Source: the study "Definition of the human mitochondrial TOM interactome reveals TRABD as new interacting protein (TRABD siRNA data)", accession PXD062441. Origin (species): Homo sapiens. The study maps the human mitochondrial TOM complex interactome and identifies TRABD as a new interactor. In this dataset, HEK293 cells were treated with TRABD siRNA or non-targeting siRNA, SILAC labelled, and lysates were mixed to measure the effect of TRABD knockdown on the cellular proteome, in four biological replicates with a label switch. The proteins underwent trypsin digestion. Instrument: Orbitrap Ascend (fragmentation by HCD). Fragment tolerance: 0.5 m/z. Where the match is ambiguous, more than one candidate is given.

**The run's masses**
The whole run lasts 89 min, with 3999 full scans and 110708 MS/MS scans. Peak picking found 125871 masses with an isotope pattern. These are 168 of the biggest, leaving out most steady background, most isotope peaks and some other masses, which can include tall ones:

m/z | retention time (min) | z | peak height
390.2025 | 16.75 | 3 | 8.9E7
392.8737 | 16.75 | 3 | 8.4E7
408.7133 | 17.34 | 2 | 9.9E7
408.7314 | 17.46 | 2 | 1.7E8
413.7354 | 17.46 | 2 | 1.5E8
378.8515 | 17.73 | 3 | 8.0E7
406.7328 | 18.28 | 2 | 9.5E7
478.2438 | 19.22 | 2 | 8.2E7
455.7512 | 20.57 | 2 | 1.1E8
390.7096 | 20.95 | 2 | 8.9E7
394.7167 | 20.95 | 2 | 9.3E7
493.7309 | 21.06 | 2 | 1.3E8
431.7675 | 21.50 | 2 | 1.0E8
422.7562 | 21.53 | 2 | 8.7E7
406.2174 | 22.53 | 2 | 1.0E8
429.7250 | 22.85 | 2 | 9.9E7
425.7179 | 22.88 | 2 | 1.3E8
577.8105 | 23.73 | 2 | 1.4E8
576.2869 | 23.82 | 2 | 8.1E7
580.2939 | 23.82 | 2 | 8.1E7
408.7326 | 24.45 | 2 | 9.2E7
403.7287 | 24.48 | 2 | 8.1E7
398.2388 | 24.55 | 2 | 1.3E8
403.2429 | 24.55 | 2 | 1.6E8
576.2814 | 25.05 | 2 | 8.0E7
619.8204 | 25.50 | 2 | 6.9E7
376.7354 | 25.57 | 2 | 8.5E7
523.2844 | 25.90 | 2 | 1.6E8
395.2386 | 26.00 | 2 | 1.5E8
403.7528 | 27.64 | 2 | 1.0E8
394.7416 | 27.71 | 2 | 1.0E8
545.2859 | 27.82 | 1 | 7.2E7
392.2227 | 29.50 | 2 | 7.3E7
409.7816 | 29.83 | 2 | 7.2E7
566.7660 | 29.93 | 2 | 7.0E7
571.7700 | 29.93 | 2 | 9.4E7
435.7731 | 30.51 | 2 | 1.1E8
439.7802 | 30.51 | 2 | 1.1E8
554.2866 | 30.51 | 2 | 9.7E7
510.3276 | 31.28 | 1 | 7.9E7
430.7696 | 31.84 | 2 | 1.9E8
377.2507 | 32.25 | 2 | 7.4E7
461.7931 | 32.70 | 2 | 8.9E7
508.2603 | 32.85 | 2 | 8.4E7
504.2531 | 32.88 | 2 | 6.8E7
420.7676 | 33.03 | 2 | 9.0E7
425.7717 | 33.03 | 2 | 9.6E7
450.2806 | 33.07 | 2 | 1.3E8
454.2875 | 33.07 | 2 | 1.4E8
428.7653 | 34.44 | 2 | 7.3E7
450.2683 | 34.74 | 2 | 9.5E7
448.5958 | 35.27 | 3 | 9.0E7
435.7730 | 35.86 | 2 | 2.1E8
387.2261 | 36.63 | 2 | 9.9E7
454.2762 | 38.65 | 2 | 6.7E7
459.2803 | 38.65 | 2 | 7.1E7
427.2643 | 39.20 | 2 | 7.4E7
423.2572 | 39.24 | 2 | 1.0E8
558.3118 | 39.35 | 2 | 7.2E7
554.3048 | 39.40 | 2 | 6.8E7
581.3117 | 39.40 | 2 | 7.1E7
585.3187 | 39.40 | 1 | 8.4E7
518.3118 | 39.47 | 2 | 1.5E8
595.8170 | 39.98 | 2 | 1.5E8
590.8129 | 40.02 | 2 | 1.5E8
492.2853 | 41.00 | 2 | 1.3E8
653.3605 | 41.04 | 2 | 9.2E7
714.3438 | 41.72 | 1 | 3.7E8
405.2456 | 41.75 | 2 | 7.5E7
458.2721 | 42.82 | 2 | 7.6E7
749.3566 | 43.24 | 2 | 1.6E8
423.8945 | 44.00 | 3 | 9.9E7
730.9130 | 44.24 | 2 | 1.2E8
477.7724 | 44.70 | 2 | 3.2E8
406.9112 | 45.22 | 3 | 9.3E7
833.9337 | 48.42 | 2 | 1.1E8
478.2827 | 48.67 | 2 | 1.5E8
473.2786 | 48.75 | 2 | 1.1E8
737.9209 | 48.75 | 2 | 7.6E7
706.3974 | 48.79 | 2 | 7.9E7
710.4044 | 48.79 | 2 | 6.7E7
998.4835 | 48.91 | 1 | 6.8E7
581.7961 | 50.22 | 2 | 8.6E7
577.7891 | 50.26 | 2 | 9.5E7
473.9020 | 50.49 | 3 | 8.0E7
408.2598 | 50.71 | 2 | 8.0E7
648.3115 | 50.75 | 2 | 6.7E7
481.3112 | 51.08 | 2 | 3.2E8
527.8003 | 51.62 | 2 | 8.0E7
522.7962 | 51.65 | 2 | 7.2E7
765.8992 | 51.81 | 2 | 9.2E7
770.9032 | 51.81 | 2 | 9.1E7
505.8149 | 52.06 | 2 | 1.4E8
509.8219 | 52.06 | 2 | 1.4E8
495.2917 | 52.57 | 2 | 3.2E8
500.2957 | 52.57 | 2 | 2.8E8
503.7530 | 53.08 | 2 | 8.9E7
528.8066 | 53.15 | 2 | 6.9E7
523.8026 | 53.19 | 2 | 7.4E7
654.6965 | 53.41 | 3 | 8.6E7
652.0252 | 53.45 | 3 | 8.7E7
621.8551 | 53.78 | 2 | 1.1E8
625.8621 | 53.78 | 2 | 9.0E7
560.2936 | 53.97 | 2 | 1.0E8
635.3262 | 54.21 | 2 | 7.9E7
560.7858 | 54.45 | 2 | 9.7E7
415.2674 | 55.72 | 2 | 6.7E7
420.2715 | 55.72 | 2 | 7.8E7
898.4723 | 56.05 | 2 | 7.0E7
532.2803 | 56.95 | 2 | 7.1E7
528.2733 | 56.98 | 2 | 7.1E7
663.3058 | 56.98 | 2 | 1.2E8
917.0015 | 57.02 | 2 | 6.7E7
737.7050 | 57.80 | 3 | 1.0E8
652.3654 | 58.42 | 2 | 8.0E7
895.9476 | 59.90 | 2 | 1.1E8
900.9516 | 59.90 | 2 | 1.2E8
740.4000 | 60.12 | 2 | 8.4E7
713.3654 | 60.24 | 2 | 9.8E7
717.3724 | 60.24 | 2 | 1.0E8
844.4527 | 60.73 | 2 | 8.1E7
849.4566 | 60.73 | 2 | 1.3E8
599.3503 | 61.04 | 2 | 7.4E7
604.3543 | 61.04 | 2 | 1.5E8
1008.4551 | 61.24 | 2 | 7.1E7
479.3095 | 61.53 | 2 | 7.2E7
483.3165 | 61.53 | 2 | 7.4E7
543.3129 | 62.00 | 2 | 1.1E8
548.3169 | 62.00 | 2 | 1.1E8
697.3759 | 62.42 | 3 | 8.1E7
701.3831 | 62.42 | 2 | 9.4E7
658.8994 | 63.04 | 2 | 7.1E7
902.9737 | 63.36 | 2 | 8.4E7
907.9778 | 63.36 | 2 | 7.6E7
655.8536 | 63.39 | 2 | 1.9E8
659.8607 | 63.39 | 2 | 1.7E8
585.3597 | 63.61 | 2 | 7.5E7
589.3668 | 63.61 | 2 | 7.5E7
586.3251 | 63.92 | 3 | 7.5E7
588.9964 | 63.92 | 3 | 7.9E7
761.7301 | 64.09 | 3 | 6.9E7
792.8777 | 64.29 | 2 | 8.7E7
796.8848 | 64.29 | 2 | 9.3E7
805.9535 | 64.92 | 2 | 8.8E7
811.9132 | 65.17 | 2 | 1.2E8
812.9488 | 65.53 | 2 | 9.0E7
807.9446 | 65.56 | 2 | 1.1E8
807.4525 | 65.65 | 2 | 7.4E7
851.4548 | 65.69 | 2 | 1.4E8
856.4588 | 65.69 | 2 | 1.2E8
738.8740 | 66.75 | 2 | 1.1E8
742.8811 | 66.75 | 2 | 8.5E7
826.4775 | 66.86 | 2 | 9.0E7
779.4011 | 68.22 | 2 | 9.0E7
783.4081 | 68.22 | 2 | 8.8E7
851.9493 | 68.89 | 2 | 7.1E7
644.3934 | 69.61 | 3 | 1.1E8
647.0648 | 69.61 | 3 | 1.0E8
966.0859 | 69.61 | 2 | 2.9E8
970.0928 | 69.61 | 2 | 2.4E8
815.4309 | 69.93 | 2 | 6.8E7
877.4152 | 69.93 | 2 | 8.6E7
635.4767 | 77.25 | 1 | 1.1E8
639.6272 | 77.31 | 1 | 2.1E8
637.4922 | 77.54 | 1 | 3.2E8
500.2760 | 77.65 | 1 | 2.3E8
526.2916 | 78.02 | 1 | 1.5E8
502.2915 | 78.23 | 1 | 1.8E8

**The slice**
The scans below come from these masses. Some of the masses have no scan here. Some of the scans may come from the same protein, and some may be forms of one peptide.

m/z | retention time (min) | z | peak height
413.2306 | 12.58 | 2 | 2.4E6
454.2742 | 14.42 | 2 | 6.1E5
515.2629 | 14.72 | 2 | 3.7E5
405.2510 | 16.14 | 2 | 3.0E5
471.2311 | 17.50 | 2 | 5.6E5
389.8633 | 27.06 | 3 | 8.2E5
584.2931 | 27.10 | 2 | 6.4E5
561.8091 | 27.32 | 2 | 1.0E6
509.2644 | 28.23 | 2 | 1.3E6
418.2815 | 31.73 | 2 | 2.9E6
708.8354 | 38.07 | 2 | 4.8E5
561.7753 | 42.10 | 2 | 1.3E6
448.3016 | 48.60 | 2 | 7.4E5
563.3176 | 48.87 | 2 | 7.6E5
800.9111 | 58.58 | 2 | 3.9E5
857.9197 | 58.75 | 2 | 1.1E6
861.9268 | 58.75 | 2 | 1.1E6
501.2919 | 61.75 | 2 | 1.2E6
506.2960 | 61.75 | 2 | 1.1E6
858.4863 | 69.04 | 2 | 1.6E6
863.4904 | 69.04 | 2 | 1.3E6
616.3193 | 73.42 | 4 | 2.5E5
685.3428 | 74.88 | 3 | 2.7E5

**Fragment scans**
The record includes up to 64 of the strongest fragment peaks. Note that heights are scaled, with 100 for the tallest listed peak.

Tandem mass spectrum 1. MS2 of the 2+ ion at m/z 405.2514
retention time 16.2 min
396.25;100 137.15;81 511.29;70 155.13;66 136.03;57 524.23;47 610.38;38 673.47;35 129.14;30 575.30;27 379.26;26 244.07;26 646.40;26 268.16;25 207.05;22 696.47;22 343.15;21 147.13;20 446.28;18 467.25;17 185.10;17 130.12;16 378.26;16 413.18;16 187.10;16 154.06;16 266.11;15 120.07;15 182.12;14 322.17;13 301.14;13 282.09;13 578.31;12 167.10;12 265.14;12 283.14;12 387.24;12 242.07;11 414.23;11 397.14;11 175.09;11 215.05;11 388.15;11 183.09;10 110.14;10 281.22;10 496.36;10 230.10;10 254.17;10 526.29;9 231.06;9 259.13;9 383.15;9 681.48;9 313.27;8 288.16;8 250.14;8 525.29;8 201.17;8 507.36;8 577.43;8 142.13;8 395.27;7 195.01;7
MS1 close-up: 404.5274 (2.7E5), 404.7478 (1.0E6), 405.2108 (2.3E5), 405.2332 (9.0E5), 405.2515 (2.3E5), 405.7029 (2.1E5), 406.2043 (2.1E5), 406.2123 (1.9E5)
Possible identities:
  LTQAIQK(+8), 98%
Source protein: Small ribosomal subunit protein mS40 (MRPS18B, Q9Y676) (or a close relative)
Labelled peaks:
* 137.15 = y(1)-H2O
* 155.13 = y(1)
* 187.10 = a(2)
* 215.05 = b(2)
* 265.14 = y(2)-H2O
* 266.11 = y(2)-NH3
* 283.14 = y(2)
* 343.15 = b(3)
* 378.26 = y(3)-H2O
* 379.26 = y(3)-NH3
* 467.25 = y(4)
* 577.43 = y(5)-H2O
* 578.31 = y(5)-NH3
* 696.47 = y(6)

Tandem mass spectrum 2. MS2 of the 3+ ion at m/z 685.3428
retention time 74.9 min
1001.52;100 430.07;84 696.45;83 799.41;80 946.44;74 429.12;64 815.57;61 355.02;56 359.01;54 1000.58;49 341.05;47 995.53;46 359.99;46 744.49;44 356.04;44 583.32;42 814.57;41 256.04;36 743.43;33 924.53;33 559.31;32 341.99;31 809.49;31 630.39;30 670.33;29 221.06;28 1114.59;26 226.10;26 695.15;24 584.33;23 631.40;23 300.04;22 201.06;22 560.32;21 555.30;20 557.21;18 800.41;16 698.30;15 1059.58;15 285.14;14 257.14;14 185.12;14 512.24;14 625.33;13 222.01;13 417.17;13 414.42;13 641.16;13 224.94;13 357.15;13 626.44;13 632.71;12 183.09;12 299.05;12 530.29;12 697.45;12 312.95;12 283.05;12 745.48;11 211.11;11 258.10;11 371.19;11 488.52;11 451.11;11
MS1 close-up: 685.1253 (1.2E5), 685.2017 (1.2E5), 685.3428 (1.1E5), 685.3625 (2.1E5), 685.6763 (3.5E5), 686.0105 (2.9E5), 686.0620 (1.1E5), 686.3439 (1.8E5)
Possible identities:
  DPSQELEFIADILNQDAK(+8), 99%
Source protein: Protein farnesyltransferase/geranylgeranyltransferase type-1 subunit alpha (FNTA, P49354)
Labelled peaks:
* 185.12 = a(2)
* 226.10 = y(2)
* 300.04 = b(3)
* 530.29 = b(9)²⁺
* 555.30 = y(10)²⁺
* 557.21 = b(5)
* 583.32 = y(5)
* 670.33 = b(6)
* 696.45 = y(6)
* 697.45 = y(6) 13C
* 799.41 = b(7)
* 800.41 = b(7) 13C
* 809.49 = y(7)
* 924.53 = y(8)
* 946.44 = b(8)
* 995.53 = y(9)
* 1059.58 = b(9)

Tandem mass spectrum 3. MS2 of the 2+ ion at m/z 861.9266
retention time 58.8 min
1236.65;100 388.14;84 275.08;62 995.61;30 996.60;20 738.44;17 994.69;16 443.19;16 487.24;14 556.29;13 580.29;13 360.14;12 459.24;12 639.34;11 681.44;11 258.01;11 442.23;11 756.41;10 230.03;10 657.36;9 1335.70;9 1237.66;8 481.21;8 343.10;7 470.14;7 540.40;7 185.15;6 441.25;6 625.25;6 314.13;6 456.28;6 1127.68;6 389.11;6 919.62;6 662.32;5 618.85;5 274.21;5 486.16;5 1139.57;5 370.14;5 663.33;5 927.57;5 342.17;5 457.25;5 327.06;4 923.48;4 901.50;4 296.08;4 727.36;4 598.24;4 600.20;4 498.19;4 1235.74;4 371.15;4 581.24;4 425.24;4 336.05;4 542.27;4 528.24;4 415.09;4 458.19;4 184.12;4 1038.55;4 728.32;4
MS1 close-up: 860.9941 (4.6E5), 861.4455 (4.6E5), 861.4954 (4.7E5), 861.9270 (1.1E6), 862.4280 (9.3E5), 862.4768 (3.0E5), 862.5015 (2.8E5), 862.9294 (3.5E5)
Possible identities:
  C(cam)NLVPTDEITVYYK(+8), 99%
Source protein: Isoleucine--tRNA ligase, cytoplasmic (IARS1, P41252)
Labelled peaks:
* 258.01 = b(2)-NH3
* 275.08 = b(2)
* 360.14 = a(3)
* 370.14 = b(3)-H2O
* 388.14 = b(3)
* 389.11 = b(3) 13C
* 459.24 = a(4)
* 470.14 = b(4)-NH3
* 481.21 = y(3)
* 487.24 = b(4)
* 556.29 = a(5)
* 580.29 = y(4)
* 581.24 = y(4) 13C
* 618.85 = y(10)²⁺
* 657.36 = a(6)
* 681.44 = y(5)
* 901.50 = a(8)
* 923.48 = y(7)
* 1038.55 = y(8)
* 1139.57 = y(9)
* 1236.65 = y(10)
* 1237.66 = y(10) 13C
* 1335.70 = y(11)

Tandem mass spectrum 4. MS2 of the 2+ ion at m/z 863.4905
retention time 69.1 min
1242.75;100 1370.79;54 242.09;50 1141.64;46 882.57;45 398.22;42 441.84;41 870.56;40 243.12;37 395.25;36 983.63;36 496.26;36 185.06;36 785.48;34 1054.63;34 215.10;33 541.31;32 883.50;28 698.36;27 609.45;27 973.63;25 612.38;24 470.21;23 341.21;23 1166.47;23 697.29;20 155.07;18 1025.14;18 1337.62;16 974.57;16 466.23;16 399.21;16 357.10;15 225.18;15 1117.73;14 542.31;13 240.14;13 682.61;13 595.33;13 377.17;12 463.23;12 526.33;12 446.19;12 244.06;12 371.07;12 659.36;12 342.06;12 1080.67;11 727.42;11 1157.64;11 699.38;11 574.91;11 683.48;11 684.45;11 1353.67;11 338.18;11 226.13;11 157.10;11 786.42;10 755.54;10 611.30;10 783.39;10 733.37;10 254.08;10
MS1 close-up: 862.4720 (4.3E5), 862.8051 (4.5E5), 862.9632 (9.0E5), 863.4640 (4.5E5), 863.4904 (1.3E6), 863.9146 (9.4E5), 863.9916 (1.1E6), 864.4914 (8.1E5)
Possible identities:
  ELIQTSALNFLTPLR(+10), 99%
Source protein: Endophilin-B1 (SH3GLB1, Q9Y371)
Labelled peaks:
* 185.06 = y(1)
* 215.10 = a(2)
* 225.18 = b(2)-H2O
* 338.18 = b(3)-H2O
* 377.17 = y(3)-H2O
* 395.25 = y(3)
* 466.23 = b(4)-H2O
* 496.26 = y(4)
* 609.45 = y(5)
* 870.56 = y(7)
* 983.63 = y(8)
* 1054.63 = y(9)
* 1117.73 = b(10)
* 1141.64 = y(10)
* 1242.75 = y(11)
* 1370.79 = y(12)

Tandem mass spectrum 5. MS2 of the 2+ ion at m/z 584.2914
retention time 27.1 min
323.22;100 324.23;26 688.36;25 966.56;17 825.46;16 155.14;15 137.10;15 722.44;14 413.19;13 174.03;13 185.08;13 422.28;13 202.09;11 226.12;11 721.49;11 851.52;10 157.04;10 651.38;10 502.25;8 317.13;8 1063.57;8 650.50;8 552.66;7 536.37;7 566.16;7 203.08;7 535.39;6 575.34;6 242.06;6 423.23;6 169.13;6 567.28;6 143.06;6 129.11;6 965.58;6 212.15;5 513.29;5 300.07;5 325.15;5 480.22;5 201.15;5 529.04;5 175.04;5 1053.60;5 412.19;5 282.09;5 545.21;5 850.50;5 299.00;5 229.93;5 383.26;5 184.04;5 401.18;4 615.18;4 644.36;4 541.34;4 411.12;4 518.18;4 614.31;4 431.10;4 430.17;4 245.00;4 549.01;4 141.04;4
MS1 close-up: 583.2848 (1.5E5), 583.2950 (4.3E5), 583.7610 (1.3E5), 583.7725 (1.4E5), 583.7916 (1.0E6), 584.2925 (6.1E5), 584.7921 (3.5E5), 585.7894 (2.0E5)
Possible identities:
  AASLHWTSER(+10), 99%
Source protein: Succinate dehydrogenase [ubiquinone] cytochrome b small subunit, mitochondrial (SDHD, O14521)
Labelled peaks:
* 143.06 = b(2)
* 185.08 = y(1)
* 202.09 = a(3)
* 212.15 = b(3)-H2O
* 383.26 = y(3)-H2O
* 401.18 = y(3)
* 413.19 = y(6)²⁺
* 480.22 = b(5)
* 502.25 = y(4)
* 513.29 = y(8)²⁺
* 688.36 = y(5)
* 825.46 = y(6)
* 965.58 = b(9)-H2O

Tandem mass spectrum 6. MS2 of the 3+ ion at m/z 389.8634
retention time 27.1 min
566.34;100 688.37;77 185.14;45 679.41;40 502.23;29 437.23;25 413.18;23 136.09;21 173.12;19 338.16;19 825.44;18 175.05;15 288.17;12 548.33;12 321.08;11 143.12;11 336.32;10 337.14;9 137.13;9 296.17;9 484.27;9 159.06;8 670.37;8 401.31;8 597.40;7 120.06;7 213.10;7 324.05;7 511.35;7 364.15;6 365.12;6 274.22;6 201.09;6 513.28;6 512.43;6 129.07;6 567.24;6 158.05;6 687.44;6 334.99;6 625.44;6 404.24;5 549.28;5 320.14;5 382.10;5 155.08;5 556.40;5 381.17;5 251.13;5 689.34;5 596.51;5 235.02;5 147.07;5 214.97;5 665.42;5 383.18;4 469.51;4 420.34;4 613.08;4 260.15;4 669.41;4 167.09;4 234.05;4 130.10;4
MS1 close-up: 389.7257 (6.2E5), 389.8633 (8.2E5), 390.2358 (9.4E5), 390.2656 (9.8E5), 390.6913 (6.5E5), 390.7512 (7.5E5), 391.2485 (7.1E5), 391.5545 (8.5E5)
The same neutral mass as scan 5, in a different charge state and at about the same time. Shared peaks include that scan's b(2), y(1), y(3), y(4), y(5), y(6), y(6)²⁺ and y(8)²⁺.
Possible identities:
  AASLHWTSER(+10), 99%
Source protein: Succinate dehydrogenase [ubiquinone] cytochrome b small subunit, mitochondrial (SDHD, O14521)
Labelled peaks:
* 143.12 = b(2)
* 159.06 = imm W
* 185.14 = y(1)
* 296.17 = y(2)-H2O
* 401.31 = y(3)
* 413.18 = y(6)²⁺
* 484.27 = y(4)-H2O
* 502.23 = y(4)
* 513.28 = y(8)²⁺
* 670.37 = y(5)-H2O
* 688.37 = y(5)
* 689.34 = y(5) 13C
* 825.44 = y(6)

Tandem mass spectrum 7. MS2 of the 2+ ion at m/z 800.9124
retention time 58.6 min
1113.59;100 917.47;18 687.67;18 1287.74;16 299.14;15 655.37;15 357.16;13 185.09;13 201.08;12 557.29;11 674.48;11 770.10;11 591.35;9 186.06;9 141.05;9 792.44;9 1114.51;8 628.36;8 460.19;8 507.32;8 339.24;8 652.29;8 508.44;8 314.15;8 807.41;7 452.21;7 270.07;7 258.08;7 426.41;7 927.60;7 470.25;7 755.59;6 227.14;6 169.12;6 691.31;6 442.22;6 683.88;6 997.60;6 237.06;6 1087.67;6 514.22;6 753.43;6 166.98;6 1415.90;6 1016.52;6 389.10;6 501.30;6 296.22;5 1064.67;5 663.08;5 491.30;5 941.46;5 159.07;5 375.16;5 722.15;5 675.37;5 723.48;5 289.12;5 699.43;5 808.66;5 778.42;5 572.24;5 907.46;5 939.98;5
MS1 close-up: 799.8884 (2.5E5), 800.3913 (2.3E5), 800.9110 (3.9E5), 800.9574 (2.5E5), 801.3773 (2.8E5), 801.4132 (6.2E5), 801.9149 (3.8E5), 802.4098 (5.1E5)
Possible identities:
  VTSSIPVFDLQDGGR(+10), 99%
Source protein: Pogo transposable element with ZNF domain (POGZ, Q7Z3K3)
Labelled peaks:
* 185.09 = y(1)
* 201.08 = b(2)
* 270.07 = b(3)-H2O
* 299.14 = y(3)
* 357.16 = b(4)-H2O
* 375.16 = b(4)
* 460.19 = a(5)
* 470.25 = b(5)-H2O
* 557.29 = a(6) or y(10)²⁺
* 655.37 = y(6)
* 753.43 = y(7)-NH3
* 770.10 = y(7)
* 917.47 = y(8)
* 1016.52 = y(9)
* 1113.59 = y(10)
* 1114.51 = y(10) 13C

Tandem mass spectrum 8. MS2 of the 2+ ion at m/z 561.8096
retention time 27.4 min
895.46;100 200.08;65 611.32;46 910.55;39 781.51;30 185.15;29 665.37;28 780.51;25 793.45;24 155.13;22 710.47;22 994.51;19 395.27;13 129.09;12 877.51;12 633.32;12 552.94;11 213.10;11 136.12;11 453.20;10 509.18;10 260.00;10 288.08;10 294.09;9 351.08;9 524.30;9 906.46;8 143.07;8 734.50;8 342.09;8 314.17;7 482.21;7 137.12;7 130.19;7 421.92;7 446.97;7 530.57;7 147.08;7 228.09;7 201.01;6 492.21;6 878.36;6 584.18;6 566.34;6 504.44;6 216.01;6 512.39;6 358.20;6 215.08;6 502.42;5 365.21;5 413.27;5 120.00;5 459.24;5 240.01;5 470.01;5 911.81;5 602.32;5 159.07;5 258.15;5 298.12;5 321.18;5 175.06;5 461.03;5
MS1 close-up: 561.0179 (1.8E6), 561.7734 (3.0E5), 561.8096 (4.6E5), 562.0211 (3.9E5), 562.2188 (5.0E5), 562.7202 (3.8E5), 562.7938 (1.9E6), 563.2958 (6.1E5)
Possible identities:
  VLEAVSANPGR(+10), 99%
Source protein: tRNA (guanine(26)-N(2))-dimethyltransferase (TRMT1, Q9NXH9)
Labelled peaks:
* 185.15 = y(1) or a(2)
* 213.10 = b(2)
* 314.17 = a(3)
* 321.18 = y(3)-H2O
* 342.09 = b(3)
* 395.27 = b(4)-H2O
* 413.27 = b(4)
* 453.20 = y(4)
* 524.30 = y(5)
* 552.94 = prec-H2O²⁺
* 611.32 = y(6)
* 710.47 = y(7)
* 781.51 = y(8)
* 910.55 = y(9)

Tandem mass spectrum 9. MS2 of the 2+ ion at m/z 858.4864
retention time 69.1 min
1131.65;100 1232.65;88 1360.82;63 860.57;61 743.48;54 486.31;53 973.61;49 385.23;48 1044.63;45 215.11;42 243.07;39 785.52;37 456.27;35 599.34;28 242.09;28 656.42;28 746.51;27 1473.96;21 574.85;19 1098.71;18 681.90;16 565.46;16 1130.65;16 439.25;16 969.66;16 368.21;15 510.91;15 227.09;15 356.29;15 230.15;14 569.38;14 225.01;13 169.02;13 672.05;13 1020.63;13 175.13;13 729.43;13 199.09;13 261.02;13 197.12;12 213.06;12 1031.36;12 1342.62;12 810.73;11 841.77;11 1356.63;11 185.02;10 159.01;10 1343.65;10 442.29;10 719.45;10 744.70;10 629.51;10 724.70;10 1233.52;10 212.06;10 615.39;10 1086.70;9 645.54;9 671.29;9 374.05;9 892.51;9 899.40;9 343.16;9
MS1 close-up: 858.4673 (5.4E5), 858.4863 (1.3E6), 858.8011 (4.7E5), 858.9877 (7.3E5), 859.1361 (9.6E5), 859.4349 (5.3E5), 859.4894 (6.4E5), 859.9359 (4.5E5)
Relative to scan 4, the neutral mass is about 10.01 Da lighter. Shifted by that mass: that scan's y(1) to 175.13, y(3) to 385.23, y(4) to 486.31, y(5) to 599.34, y(7) to 860.57.
Possible identities:
  ELIQTSALNFLTPLR, 99%
Source protein: Endophilin-B1 (SH3GLB1, Q9Y371)
Labelled peaks:
* 175.13 = y(1)
* 215.11 = a(2)
* 243.07 = b(2)
* 356.29 = b(3)
* 368.21 = y(3)-NH3
* 385.23 = y(3)
* 456.27 = a(4)
* 486.31 = y(4)
* 599.34 = y(5)
* 672.05 = y(12)-H2O²⁺
* 729.43 = y(6)-NH3
* 743.48 = b(7)
* 746.51 = y(6)
* 860.57 = y(7)
* 973.61 = y(8)
* 1044.63 = y(9)
* 1131.65 = y(10)
* 1232.65 = y(11)
* 1233.52 = y(11) 13C
* 1360.82 = y(12)
* 1473.96 = y(13)

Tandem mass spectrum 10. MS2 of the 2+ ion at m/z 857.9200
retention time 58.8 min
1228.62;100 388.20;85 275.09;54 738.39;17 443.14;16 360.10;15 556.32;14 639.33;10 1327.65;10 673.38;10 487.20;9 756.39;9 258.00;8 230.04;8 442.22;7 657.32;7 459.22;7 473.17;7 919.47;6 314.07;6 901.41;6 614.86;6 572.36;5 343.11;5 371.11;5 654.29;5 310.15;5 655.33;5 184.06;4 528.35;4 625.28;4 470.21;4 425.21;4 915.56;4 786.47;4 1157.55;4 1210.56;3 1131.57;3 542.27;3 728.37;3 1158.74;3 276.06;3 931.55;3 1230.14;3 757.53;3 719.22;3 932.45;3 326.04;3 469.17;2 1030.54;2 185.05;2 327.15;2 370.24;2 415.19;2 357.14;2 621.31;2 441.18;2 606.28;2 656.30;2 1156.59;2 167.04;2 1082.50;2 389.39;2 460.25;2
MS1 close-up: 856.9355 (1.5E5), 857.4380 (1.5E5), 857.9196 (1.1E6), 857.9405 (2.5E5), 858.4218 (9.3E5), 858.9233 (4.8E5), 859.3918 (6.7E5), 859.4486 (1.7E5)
Relative to scan 3, the neutral mass is about 8.01 Da lighter. Recurring here: that scan's b(2), b(3) and b(4). Shifted by that mass: that scan's y(3) to 473.17, y(4) to 572.36, y(5) to 673.38, y(7) to 915.56, y(8) to 1030.54.
Possible identities:
  C(cam)NLVPTDEITVYYK, 99%
Source protein: Isoleucine--tRNA ligase, cytoplasmic (IARS1, P41252)
Labelled peaks:
* 258.00 = b(2)-NH3
* 275.09 = b(2)
* 310.15 = y(2)
* 360.10 = a(3)
* 370.24 = b(3)-H2O
* 371.11 = b(3)-NH3
* 388.20 = b(3)
* 389.39 = b(3) 13C
* 459.22 = a(4)
* 469.17 = b(4)-H2O
* 470.21 = b(4)-NH3
* 473.17 = y(3)
* 487.20 = b(4)
* 556.32 = a(5)
* 572.36 = y(4)
* 614.86 = y(10)²⁺
* 657.32 = a(6)
* 673.38 = y(5)
* 786.47 = y(6)
* 901.41 = a(8)
* 915.56 = y(7)
* 1030.54 = y(8)
* 1131.57 = y(9)
* 1210.56 = y(10)-H2O
* 1228.62 = y(10)
* 1327.65 = y(11)

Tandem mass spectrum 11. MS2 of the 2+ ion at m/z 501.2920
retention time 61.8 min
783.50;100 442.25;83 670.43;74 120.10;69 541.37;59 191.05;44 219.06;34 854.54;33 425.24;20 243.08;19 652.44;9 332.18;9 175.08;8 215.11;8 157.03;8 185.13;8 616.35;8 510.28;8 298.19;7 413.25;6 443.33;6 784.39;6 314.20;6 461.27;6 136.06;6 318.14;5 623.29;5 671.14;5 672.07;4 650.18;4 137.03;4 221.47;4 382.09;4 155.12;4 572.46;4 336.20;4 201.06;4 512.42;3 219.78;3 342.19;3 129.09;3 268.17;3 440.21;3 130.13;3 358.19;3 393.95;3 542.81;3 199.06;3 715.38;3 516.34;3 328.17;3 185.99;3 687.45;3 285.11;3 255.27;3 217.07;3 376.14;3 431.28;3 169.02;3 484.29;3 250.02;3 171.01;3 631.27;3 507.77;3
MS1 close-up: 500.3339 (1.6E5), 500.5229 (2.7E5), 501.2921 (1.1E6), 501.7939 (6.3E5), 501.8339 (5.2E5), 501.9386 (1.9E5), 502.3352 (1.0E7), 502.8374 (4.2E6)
Possible identities:
  FALEVPGLR, 99%
Source protein: tRNA (guanine(26)-N(2))-dimethyltransferase (TRMT1, Q9NXH9)
Labelled peaks:
* 175.08 = y(1)
* 191.05 = a(2)
* 201.06 = b(2)-H2O
* 219.06 = b(2)
* 314.20 = b(3)-H2O
* 328.17 = y(3)-NH3
* 332.18 = b(3)
* 425.24 = y(4)-NH3
* 442.25 = y(4)
* 461.27 = b(4)
* 541.37 = y(5)
* 652.44 = y(6)-H2O
* 670.43 = y(6)
* 783.50 = y(7)
* 784.39 = y(7) 13C
* 854.54 = y(8)

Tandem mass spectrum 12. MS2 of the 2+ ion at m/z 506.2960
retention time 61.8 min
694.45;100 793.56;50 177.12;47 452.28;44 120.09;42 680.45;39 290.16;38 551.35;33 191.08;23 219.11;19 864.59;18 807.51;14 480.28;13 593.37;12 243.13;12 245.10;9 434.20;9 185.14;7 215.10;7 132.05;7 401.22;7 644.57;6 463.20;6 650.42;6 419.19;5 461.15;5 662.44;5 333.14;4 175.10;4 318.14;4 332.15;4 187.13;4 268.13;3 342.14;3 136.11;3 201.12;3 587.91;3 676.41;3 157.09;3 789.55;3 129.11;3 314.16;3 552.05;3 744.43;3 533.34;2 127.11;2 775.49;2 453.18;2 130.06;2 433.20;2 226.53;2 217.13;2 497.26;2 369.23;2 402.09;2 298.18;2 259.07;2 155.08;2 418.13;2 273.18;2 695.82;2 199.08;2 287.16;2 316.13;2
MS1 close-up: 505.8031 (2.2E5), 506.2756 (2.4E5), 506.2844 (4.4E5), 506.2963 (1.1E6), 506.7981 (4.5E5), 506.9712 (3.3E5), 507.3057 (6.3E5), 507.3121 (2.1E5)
Relative to scan 11, this peptide measures about 10.01 Da heavier. Shared peaks include that scan's b(2) and b(3). Shifted by that mass: that scan's y(1) to 185.14, y(4) to 452.28, y(5) to 551.35, y(6) to 680.45, y(7) to 793.56.
Possible identities:
  FALEVPGLR(+10), 99%
Source protein: tRNA (guanine(26)-N(2))-dimethyltransferase (TRMT1, Q9NXH9)
Labelled peaks:
* 185.14 = y(1)
* 191.08 = a(2)
* 201.12 = b(2)-H2O
* 219.11 = b(2)
* 298.18 = y(2)
* 314.16 = b(3)-H2O
* 332.15 = b(3)
* 434.20 = y(4)-H2O
* 452.28 = y(4)
* 453.18 = y(4) 13C
* 533.34 = y(5)-H2O
* 551.35 = y(5)
* 662.44 = y(6)-H2O
* 680.45 = y(6)
* 775.49 = y(7)-H2O
* 793.56 = y(7)
* 864.59 = y(8)

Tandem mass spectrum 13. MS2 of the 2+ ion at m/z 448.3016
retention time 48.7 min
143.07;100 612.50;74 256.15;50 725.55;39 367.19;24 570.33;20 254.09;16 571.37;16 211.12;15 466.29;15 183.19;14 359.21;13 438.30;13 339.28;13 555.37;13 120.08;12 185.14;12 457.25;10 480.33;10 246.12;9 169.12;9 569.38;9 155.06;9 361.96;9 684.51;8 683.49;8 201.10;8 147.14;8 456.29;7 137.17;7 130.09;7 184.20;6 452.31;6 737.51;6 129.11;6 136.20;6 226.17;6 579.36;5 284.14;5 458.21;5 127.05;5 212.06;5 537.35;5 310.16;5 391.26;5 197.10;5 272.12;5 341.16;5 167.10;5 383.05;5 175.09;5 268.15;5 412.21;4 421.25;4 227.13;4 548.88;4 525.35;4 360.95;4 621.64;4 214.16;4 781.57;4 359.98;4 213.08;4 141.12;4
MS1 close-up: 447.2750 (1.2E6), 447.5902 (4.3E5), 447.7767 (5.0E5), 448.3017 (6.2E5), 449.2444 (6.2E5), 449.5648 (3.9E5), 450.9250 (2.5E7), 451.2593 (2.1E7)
Possible identities:
  (cam)-LLGPVLVK, 90%
Source protein: Prefoldin subunit 6 (PFDN6, O15212)
Labelled peaks:
* 129.11 = y(1)-H2O
* 130.09 = y(1)-NH3
* 143.07 = a(1)
* 147.14 = y(1)
* 246.12 = y(2)
* 256.15 = a(2)
* 284.14 = b(2)
* 359.21 = y(3)
* 438.30 = b(4)
* 537.35 = b(5)
* 555.37 = y(5)
* 612.50 = y(6)
* 725.55 = y(7)

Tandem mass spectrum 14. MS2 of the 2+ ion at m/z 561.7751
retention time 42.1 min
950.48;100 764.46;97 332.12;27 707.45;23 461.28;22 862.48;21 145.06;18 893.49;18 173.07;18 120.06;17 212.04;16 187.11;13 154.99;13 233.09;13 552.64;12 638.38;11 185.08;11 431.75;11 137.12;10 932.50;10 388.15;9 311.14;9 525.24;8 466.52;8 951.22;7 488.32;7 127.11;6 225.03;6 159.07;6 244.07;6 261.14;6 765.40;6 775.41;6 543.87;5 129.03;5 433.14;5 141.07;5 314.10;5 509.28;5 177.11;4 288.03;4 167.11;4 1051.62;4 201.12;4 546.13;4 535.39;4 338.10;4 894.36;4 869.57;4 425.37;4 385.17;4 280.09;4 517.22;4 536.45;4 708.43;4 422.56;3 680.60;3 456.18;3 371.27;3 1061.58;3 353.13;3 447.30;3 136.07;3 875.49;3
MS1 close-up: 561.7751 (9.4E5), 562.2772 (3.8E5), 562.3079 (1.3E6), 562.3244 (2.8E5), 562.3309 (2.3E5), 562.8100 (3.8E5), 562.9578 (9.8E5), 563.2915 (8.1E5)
Possible identities:
  ATGEGFVEFR(+10), 99%
Source protein: RNA-binding protein 12 (RBM12, Q9NTZ6)
Labelled peaks:
* 120.06 = imm F
* 145.06 = a(2)
* 154.99 = b(2)-H2O
* 167.11 = y(1)-H2O
* 173.07 = b(2)
* 185.08 = y(1)
* 212.04 = b(3)-H2O
* 332.12 = y(2)
* 447.30 = y(7)²⁺
* 461.28 = y(3)
* 552.64 = prec-H2O²⁺
* 707.45 = y(5)
* 708.43 = y(5) 13C
* 764.46 = y(6)
* 765.40 = y(6) 13C
* 875.49 = y(7)-H2O
* 893.49 = y(7)
* 894.36 = y(7) 13C
* 932.50 = y(8)-H2O
* 950.48 = y(8)
* 1051.62 = y(9)

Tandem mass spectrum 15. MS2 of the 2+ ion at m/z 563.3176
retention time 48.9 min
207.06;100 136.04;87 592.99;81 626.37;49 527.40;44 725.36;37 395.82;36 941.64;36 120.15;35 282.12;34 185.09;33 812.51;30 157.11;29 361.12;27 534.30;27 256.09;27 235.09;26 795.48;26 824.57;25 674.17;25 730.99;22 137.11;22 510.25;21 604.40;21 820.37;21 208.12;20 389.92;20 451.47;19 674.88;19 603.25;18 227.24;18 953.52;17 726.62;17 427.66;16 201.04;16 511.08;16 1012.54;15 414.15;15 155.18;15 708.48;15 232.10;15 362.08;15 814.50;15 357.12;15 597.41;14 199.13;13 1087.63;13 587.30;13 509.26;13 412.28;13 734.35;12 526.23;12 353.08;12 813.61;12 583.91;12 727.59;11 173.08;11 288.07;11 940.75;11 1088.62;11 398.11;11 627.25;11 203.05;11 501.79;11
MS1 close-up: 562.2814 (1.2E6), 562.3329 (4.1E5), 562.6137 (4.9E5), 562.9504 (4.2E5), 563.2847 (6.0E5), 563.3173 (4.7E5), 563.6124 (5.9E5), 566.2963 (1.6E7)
Possible identities:
  LAEWVLTQR(+10), 99%
Source protein: Pogo transposable element with ZNF domain (POGZ, Q7Z3K3)
Labelled peaks:
* 157.11 = a(2)
* 185.09 = y(1) or b(2)
* 414.15 = y(3)
* 527.40 = y(4)
* 626.37 = y(5)
* 627.25 = y(5) 13C
* 795.48 = b(7)-H2O or y(6)-NH3
* 812.51 = y(6)
* 941.64 = y(7)
* 1012.54 = y(8)

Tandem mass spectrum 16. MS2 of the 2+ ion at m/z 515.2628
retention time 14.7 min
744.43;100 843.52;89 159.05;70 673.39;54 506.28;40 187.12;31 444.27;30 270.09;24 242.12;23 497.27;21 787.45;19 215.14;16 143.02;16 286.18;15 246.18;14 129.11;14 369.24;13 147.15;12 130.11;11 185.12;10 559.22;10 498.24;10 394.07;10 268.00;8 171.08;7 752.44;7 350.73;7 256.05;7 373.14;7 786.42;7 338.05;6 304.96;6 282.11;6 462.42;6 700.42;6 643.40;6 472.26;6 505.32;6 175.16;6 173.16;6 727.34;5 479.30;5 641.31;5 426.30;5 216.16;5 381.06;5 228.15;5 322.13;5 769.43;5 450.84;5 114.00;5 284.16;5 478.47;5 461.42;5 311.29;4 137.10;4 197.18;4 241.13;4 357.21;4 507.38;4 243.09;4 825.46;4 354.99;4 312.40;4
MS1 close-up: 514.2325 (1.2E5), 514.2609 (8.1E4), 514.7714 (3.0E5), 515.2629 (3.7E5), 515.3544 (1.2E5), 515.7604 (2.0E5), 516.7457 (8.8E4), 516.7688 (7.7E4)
Possible identities:
  SVVANDASTR(+10), 99%
Source protein: tRNA (guanine(26)-N(2))-dimethyltransferase (TRMT1, Q9NXH9)
Labelled peaks:
* 159.05 = a(2)
* 185.12 = y(1)
* 187.12 = b(2)
* 286.18 = y(2) or b(3)
* 357.21 = b(4)
* 373.14 = y(3)
* 426.30 = y(4)-H2O
* 444.27 = y(4)
* 506.28 = prec-H2O²⁺
* 559.22 = y(5)
* 673.39 = y(6)
* 744.43 = y(7)
* 825.46 = y(8)-H2O
* 843.52 = y(8)

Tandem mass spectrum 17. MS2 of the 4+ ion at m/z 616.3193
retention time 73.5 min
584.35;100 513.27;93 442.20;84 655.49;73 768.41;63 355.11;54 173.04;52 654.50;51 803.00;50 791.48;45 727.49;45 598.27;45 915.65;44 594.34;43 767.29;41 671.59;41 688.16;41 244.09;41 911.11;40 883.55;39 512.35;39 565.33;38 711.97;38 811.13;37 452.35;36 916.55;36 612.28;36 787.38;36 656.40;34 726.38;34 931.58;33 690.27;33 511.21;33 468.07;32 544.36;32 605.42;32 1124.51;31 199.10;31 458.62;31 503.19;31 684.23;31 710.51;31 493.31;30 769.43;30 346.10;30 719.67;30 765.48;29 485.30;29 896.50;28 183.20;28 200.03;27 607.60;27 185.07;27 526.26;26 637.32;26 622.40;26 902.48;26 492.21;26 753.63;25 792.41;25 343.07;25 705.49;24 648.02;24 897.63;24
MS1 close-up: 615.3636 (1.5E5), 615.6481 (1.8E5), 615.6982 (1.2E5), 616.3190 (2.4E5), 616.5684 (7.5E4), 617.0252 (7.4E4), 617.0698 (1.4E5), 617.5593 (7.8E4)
Possible identities:
  TAAVGEIC(cam)EEGLHVLEGLAASGLR(+10), 99%
Source protein: tRNA (guanine(26)-N(2))-dimethyltransferase (TRMT1, Q9NXH9)
Labelled peaks:
* 173.04 = b(2)
* 185.07 = y(1)
* 244.09 = b(3)
* 343.07 = b(4)
* 355.11 = y(3)
* 442.20 = y(4)
* 511.21 = b(6)-H2O or y(15)³⁺
* 513.27 = y(5)
* 584.35 = y(6)
* 684.23 = b(13)²⁺
* 883.55 = y(9) or b(17)²⁺
* 911.11 = y(17)²⁺

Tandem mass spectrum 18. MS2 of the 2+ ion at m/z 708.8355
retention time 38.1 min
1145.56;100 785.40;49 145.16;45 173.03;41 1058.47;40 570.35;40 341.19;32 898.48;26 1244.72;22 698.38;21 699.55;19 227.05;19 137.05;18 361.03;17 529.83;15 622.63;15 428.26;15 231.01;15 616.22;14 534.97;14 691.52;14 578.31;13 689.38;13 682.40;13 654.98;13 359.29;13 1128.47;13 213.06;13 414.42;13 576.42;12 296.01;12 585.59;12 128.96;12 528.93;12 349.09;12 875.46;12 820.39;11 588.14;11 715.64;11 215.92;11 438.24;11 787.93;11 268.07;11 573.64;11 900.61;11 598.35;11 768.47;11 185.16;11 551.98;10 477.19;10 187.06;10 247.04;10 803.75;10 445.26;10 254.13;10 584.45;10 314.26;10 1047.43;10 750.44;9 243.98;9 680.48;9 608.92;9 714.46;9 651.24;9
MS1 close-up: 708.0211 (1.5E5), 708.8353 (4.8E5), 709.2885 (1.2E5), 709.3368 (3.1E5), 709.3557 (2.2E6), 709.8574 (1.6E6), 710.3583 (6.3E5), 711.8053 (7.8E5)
Possible identities:
  TAVSC(cam)LSQNDWK(+8), 99%
Source protein: DCN1-like protein 1 (DCUN1D1, Q96GG9)
Labelled peaks:
* 137.05 = y(1)-H2O
* 145.16 = a(2)
* 173.03 = b(2)
* 254.13 = b(3)-H2O
* 341.19 = y(2)
* 359.29 = b(4)
* 438.24 = y(3)-H2O
* 529.83 = y(8)²⁺
* 570.35 = y(4)
* 698.38 = y(5)
* 785.40 = y(6)
* 898.48 = y(7)
* 1058.47 = y(8)
* 1128.47 = y(9)-NH3
* 1145.56 = y(9)
* 1244.72 = y(10)

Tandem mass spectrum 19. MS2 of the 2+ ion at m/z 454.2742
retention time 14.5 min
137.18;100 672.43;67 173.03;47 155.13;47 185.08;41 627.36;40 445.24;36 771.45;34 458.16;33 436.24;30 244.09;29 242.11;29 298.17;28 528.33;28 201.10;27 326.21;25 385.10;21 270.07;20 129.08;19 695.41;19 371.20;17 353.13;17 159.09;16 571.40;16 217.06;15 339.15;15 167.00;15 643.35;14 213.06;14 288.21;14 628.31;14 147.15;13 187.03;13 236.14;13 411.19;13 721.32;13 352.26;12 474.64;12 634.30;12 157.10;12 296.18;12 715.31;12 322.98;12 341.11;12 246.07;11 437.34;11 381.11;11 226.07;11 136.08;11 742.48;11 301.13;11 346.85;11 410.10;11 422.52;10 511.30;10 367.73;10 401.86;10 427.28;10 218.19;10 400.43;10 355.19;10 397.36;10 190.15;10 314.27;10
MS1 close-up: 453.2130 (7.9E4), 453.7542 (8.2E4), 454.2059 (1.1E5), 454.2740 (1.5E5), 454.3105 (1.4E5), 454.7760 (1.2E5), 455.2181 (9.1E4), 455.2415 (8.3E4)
Possible identities:
  K(+8)VTLSTDK(+8), 99%
Source protein: Isoleucine--tRNA ligase, cytoplasmic (IARS1, P41252)
Labelled peaks:
* 137.18 = y(1)-H2O
* 155.13 = y(1)
* 236.14 = b(2)
* 270.07 = y(2)
* 371.20 = y(3)
* 445.24 = prec-H2O²⁺
* 458.16 = y(4)
* 571.40 = y(5)
* 672.43 = y(6)
* 771.45 = y(7)

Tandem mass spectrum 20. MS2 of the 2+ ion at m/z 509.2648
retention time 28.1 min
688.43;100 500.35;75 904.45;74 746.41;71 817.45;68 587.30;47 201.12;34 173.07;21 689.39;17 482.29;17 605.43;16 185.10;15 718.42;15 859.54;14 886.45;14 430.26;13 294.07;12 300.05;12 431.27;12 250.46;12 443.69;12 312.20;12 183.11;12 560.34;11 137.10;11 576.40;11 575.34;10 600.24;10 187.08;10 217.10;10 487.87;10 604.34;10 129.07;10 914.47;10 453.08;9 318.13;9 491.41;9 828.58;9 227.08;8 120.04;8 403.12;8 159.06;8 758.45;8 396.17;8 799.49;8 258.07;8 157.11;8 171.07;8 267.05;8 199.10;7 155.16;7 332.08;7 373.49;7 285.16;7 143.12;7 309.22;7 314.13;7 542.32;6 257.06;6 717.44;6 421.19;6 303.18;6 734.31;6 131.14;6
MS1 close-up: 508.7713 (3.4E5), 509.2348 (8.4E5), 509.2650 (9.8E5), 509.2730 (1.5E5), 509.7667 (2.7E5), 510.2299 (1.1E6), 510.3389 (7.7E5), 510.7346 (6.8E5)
Possible identities:
  LSETSPAFR(+10), 99%
Source protein: tRNA (guanine(26)-N(2))-dimethyltransferase (TRMT1, Q9NXH9)
Labelled peaks:
* 120.04 = imm F
* 173.07 = a(2)
* 183.11 = b(2)-H2O
* 185.10 = y(1)
* 201.12 = b(2)
* 285.16 = y(5)-H2O²⁺
* 312.20 = b(3)-H2O
* 314.13 = y(2)-H2O
* 332.08 = y(2)
* 403.12 = y(3)
* 587.30 = y(5)
* 688.43 = y(6)
* 689.39 = y(6) 13C
* 817.45 = y(7)
* 886.45 = y(8)-H2O
* 904.45 = y(8)

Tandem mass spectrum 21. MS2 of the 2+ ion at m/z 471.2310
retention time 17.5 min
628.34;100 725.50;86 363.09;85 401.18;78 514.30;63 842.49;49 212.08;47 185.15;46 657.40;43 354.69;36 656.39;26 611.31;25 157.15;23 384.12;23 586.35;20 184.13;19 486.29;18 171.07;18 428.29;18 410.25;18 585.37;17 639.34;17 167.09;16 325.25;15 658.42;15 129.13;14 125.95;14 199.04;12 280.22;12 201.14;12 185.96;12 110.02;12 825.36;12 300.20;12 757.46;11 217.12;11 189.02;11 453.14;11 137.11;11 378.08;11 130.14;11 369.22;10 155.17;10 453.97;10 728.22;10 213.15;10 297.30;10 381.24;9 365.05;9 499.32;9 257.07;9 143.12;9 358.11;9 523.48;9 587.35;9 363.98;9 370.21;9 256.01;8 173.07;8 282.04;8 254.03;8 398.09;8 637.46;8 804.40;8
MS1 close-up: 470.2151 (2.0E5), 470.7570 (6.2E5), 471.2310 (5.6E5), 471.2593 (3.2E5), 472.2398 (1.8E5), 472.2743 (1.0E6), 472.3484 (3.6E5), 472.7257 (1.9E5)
Possible identities:
  ESPNITDR(+10), 99%
Source protein: Isoleucine--tRNA ligase, cytoplasmic (IARS1, P41252)
Labelled peaks:
* 167.09 = y(1)-H2O
* 185.15 = y(1)
* 189.02 = a(2)
* 199.04 = b(2)-H2O
* 217.12 = b(2)
* 300.20 = y(2)
* 363.09 = y(6)²⁺
* 401.18 = y(3)
* 410.25 = b(4)-H2O
* 428.29 = b(4)
* 514.30 = y(4)
* 611.31 = y(5)-NH3
* 628.34 = y(5)
* 725.50 = y(6)

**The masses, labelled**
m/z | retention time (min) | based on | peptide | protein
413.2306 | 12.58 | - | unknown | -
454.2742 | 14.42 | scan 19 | K(+8)VTLSTDK(+8) | IARS1
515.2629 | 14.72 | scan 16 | SVVANDASTR(+10) | TRMT1
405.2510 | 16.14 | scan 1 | LTQAIQK(+8) | MRPS18B (or a close relative)
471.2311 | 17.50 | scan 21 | ESPNITDR(+10) | IARS1
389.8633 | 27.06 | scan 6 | AASLHWTSER(+10) | SDHD
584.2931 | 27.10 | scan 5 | AASLHWTSER(+10) | SDHD
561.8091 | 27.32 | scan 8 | VLEAVSANPGR(+10) | TRMT1
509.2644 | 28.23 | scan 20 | LSETSPAFR(+10) | TRMT1
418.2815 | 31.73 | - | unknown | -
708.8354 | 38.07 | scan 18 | TAVSC(cam)LSQNDWK(+8) | DCUN1D1
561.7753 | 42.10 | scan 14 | ATGEGFVEFR(+10) | RBM12
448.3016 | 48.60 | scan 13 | (cam)-LLGPVLVK | PFDN6
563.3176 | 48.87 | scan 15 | LAEWVLTQR(+10) | POGZ
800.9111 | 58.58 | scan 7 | VTSSIPVFDLQDGGR(+10) | POGZ
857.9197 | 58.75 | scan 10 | C(cam)NLVPTDEITVYYK | IARS1
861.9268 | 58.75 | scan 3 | C(cam)NLVPTDEITVYYK(+8) | IARS1
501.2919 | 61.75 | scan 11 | FALEVPGLR | TRMT1
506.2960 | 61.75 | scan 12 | FALEVPGLR(+10) | TRMT1
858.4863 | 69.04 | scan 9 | ELIQTSALNFLTPLR | SH3GLB1
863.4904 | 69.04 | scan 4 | ELIQTSALNFLTPLR(+10) | SH3GLB1
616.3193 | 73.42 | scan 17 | TAAVGEIC(cam)EEGLHVLEGLAASGLR(+10) | TRMT1
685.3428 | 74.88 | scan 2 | DPSQELEFIADILNQDAK(+8) | FNTA

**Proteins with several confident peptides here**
- Scans 3, 10, 19 and 21: 3 peptides of Isoleucine--tRNA ligase, cytoplasmic (IARS1, P41252). These scans cover residues 687-694, 878-885 and 1001-1014 of its 1262 residues.
- Scans 7 and 15: 2 peptides of Pogo transposable element with ZNF domain (POGZ, Q7Z3K3). These scans cover residues 360-374 and 1031-1039 of its 1410 residues.
- Scans 8, 11, 12, 16, 17 and 20: 5 peptides of tRNA (guanine(26)-N(2))-dimethyltransferase (TRMT1, Q9NXH9). These scans cover residues 143-166, 170-188, 411-421 and 513-521 of its 659 residues.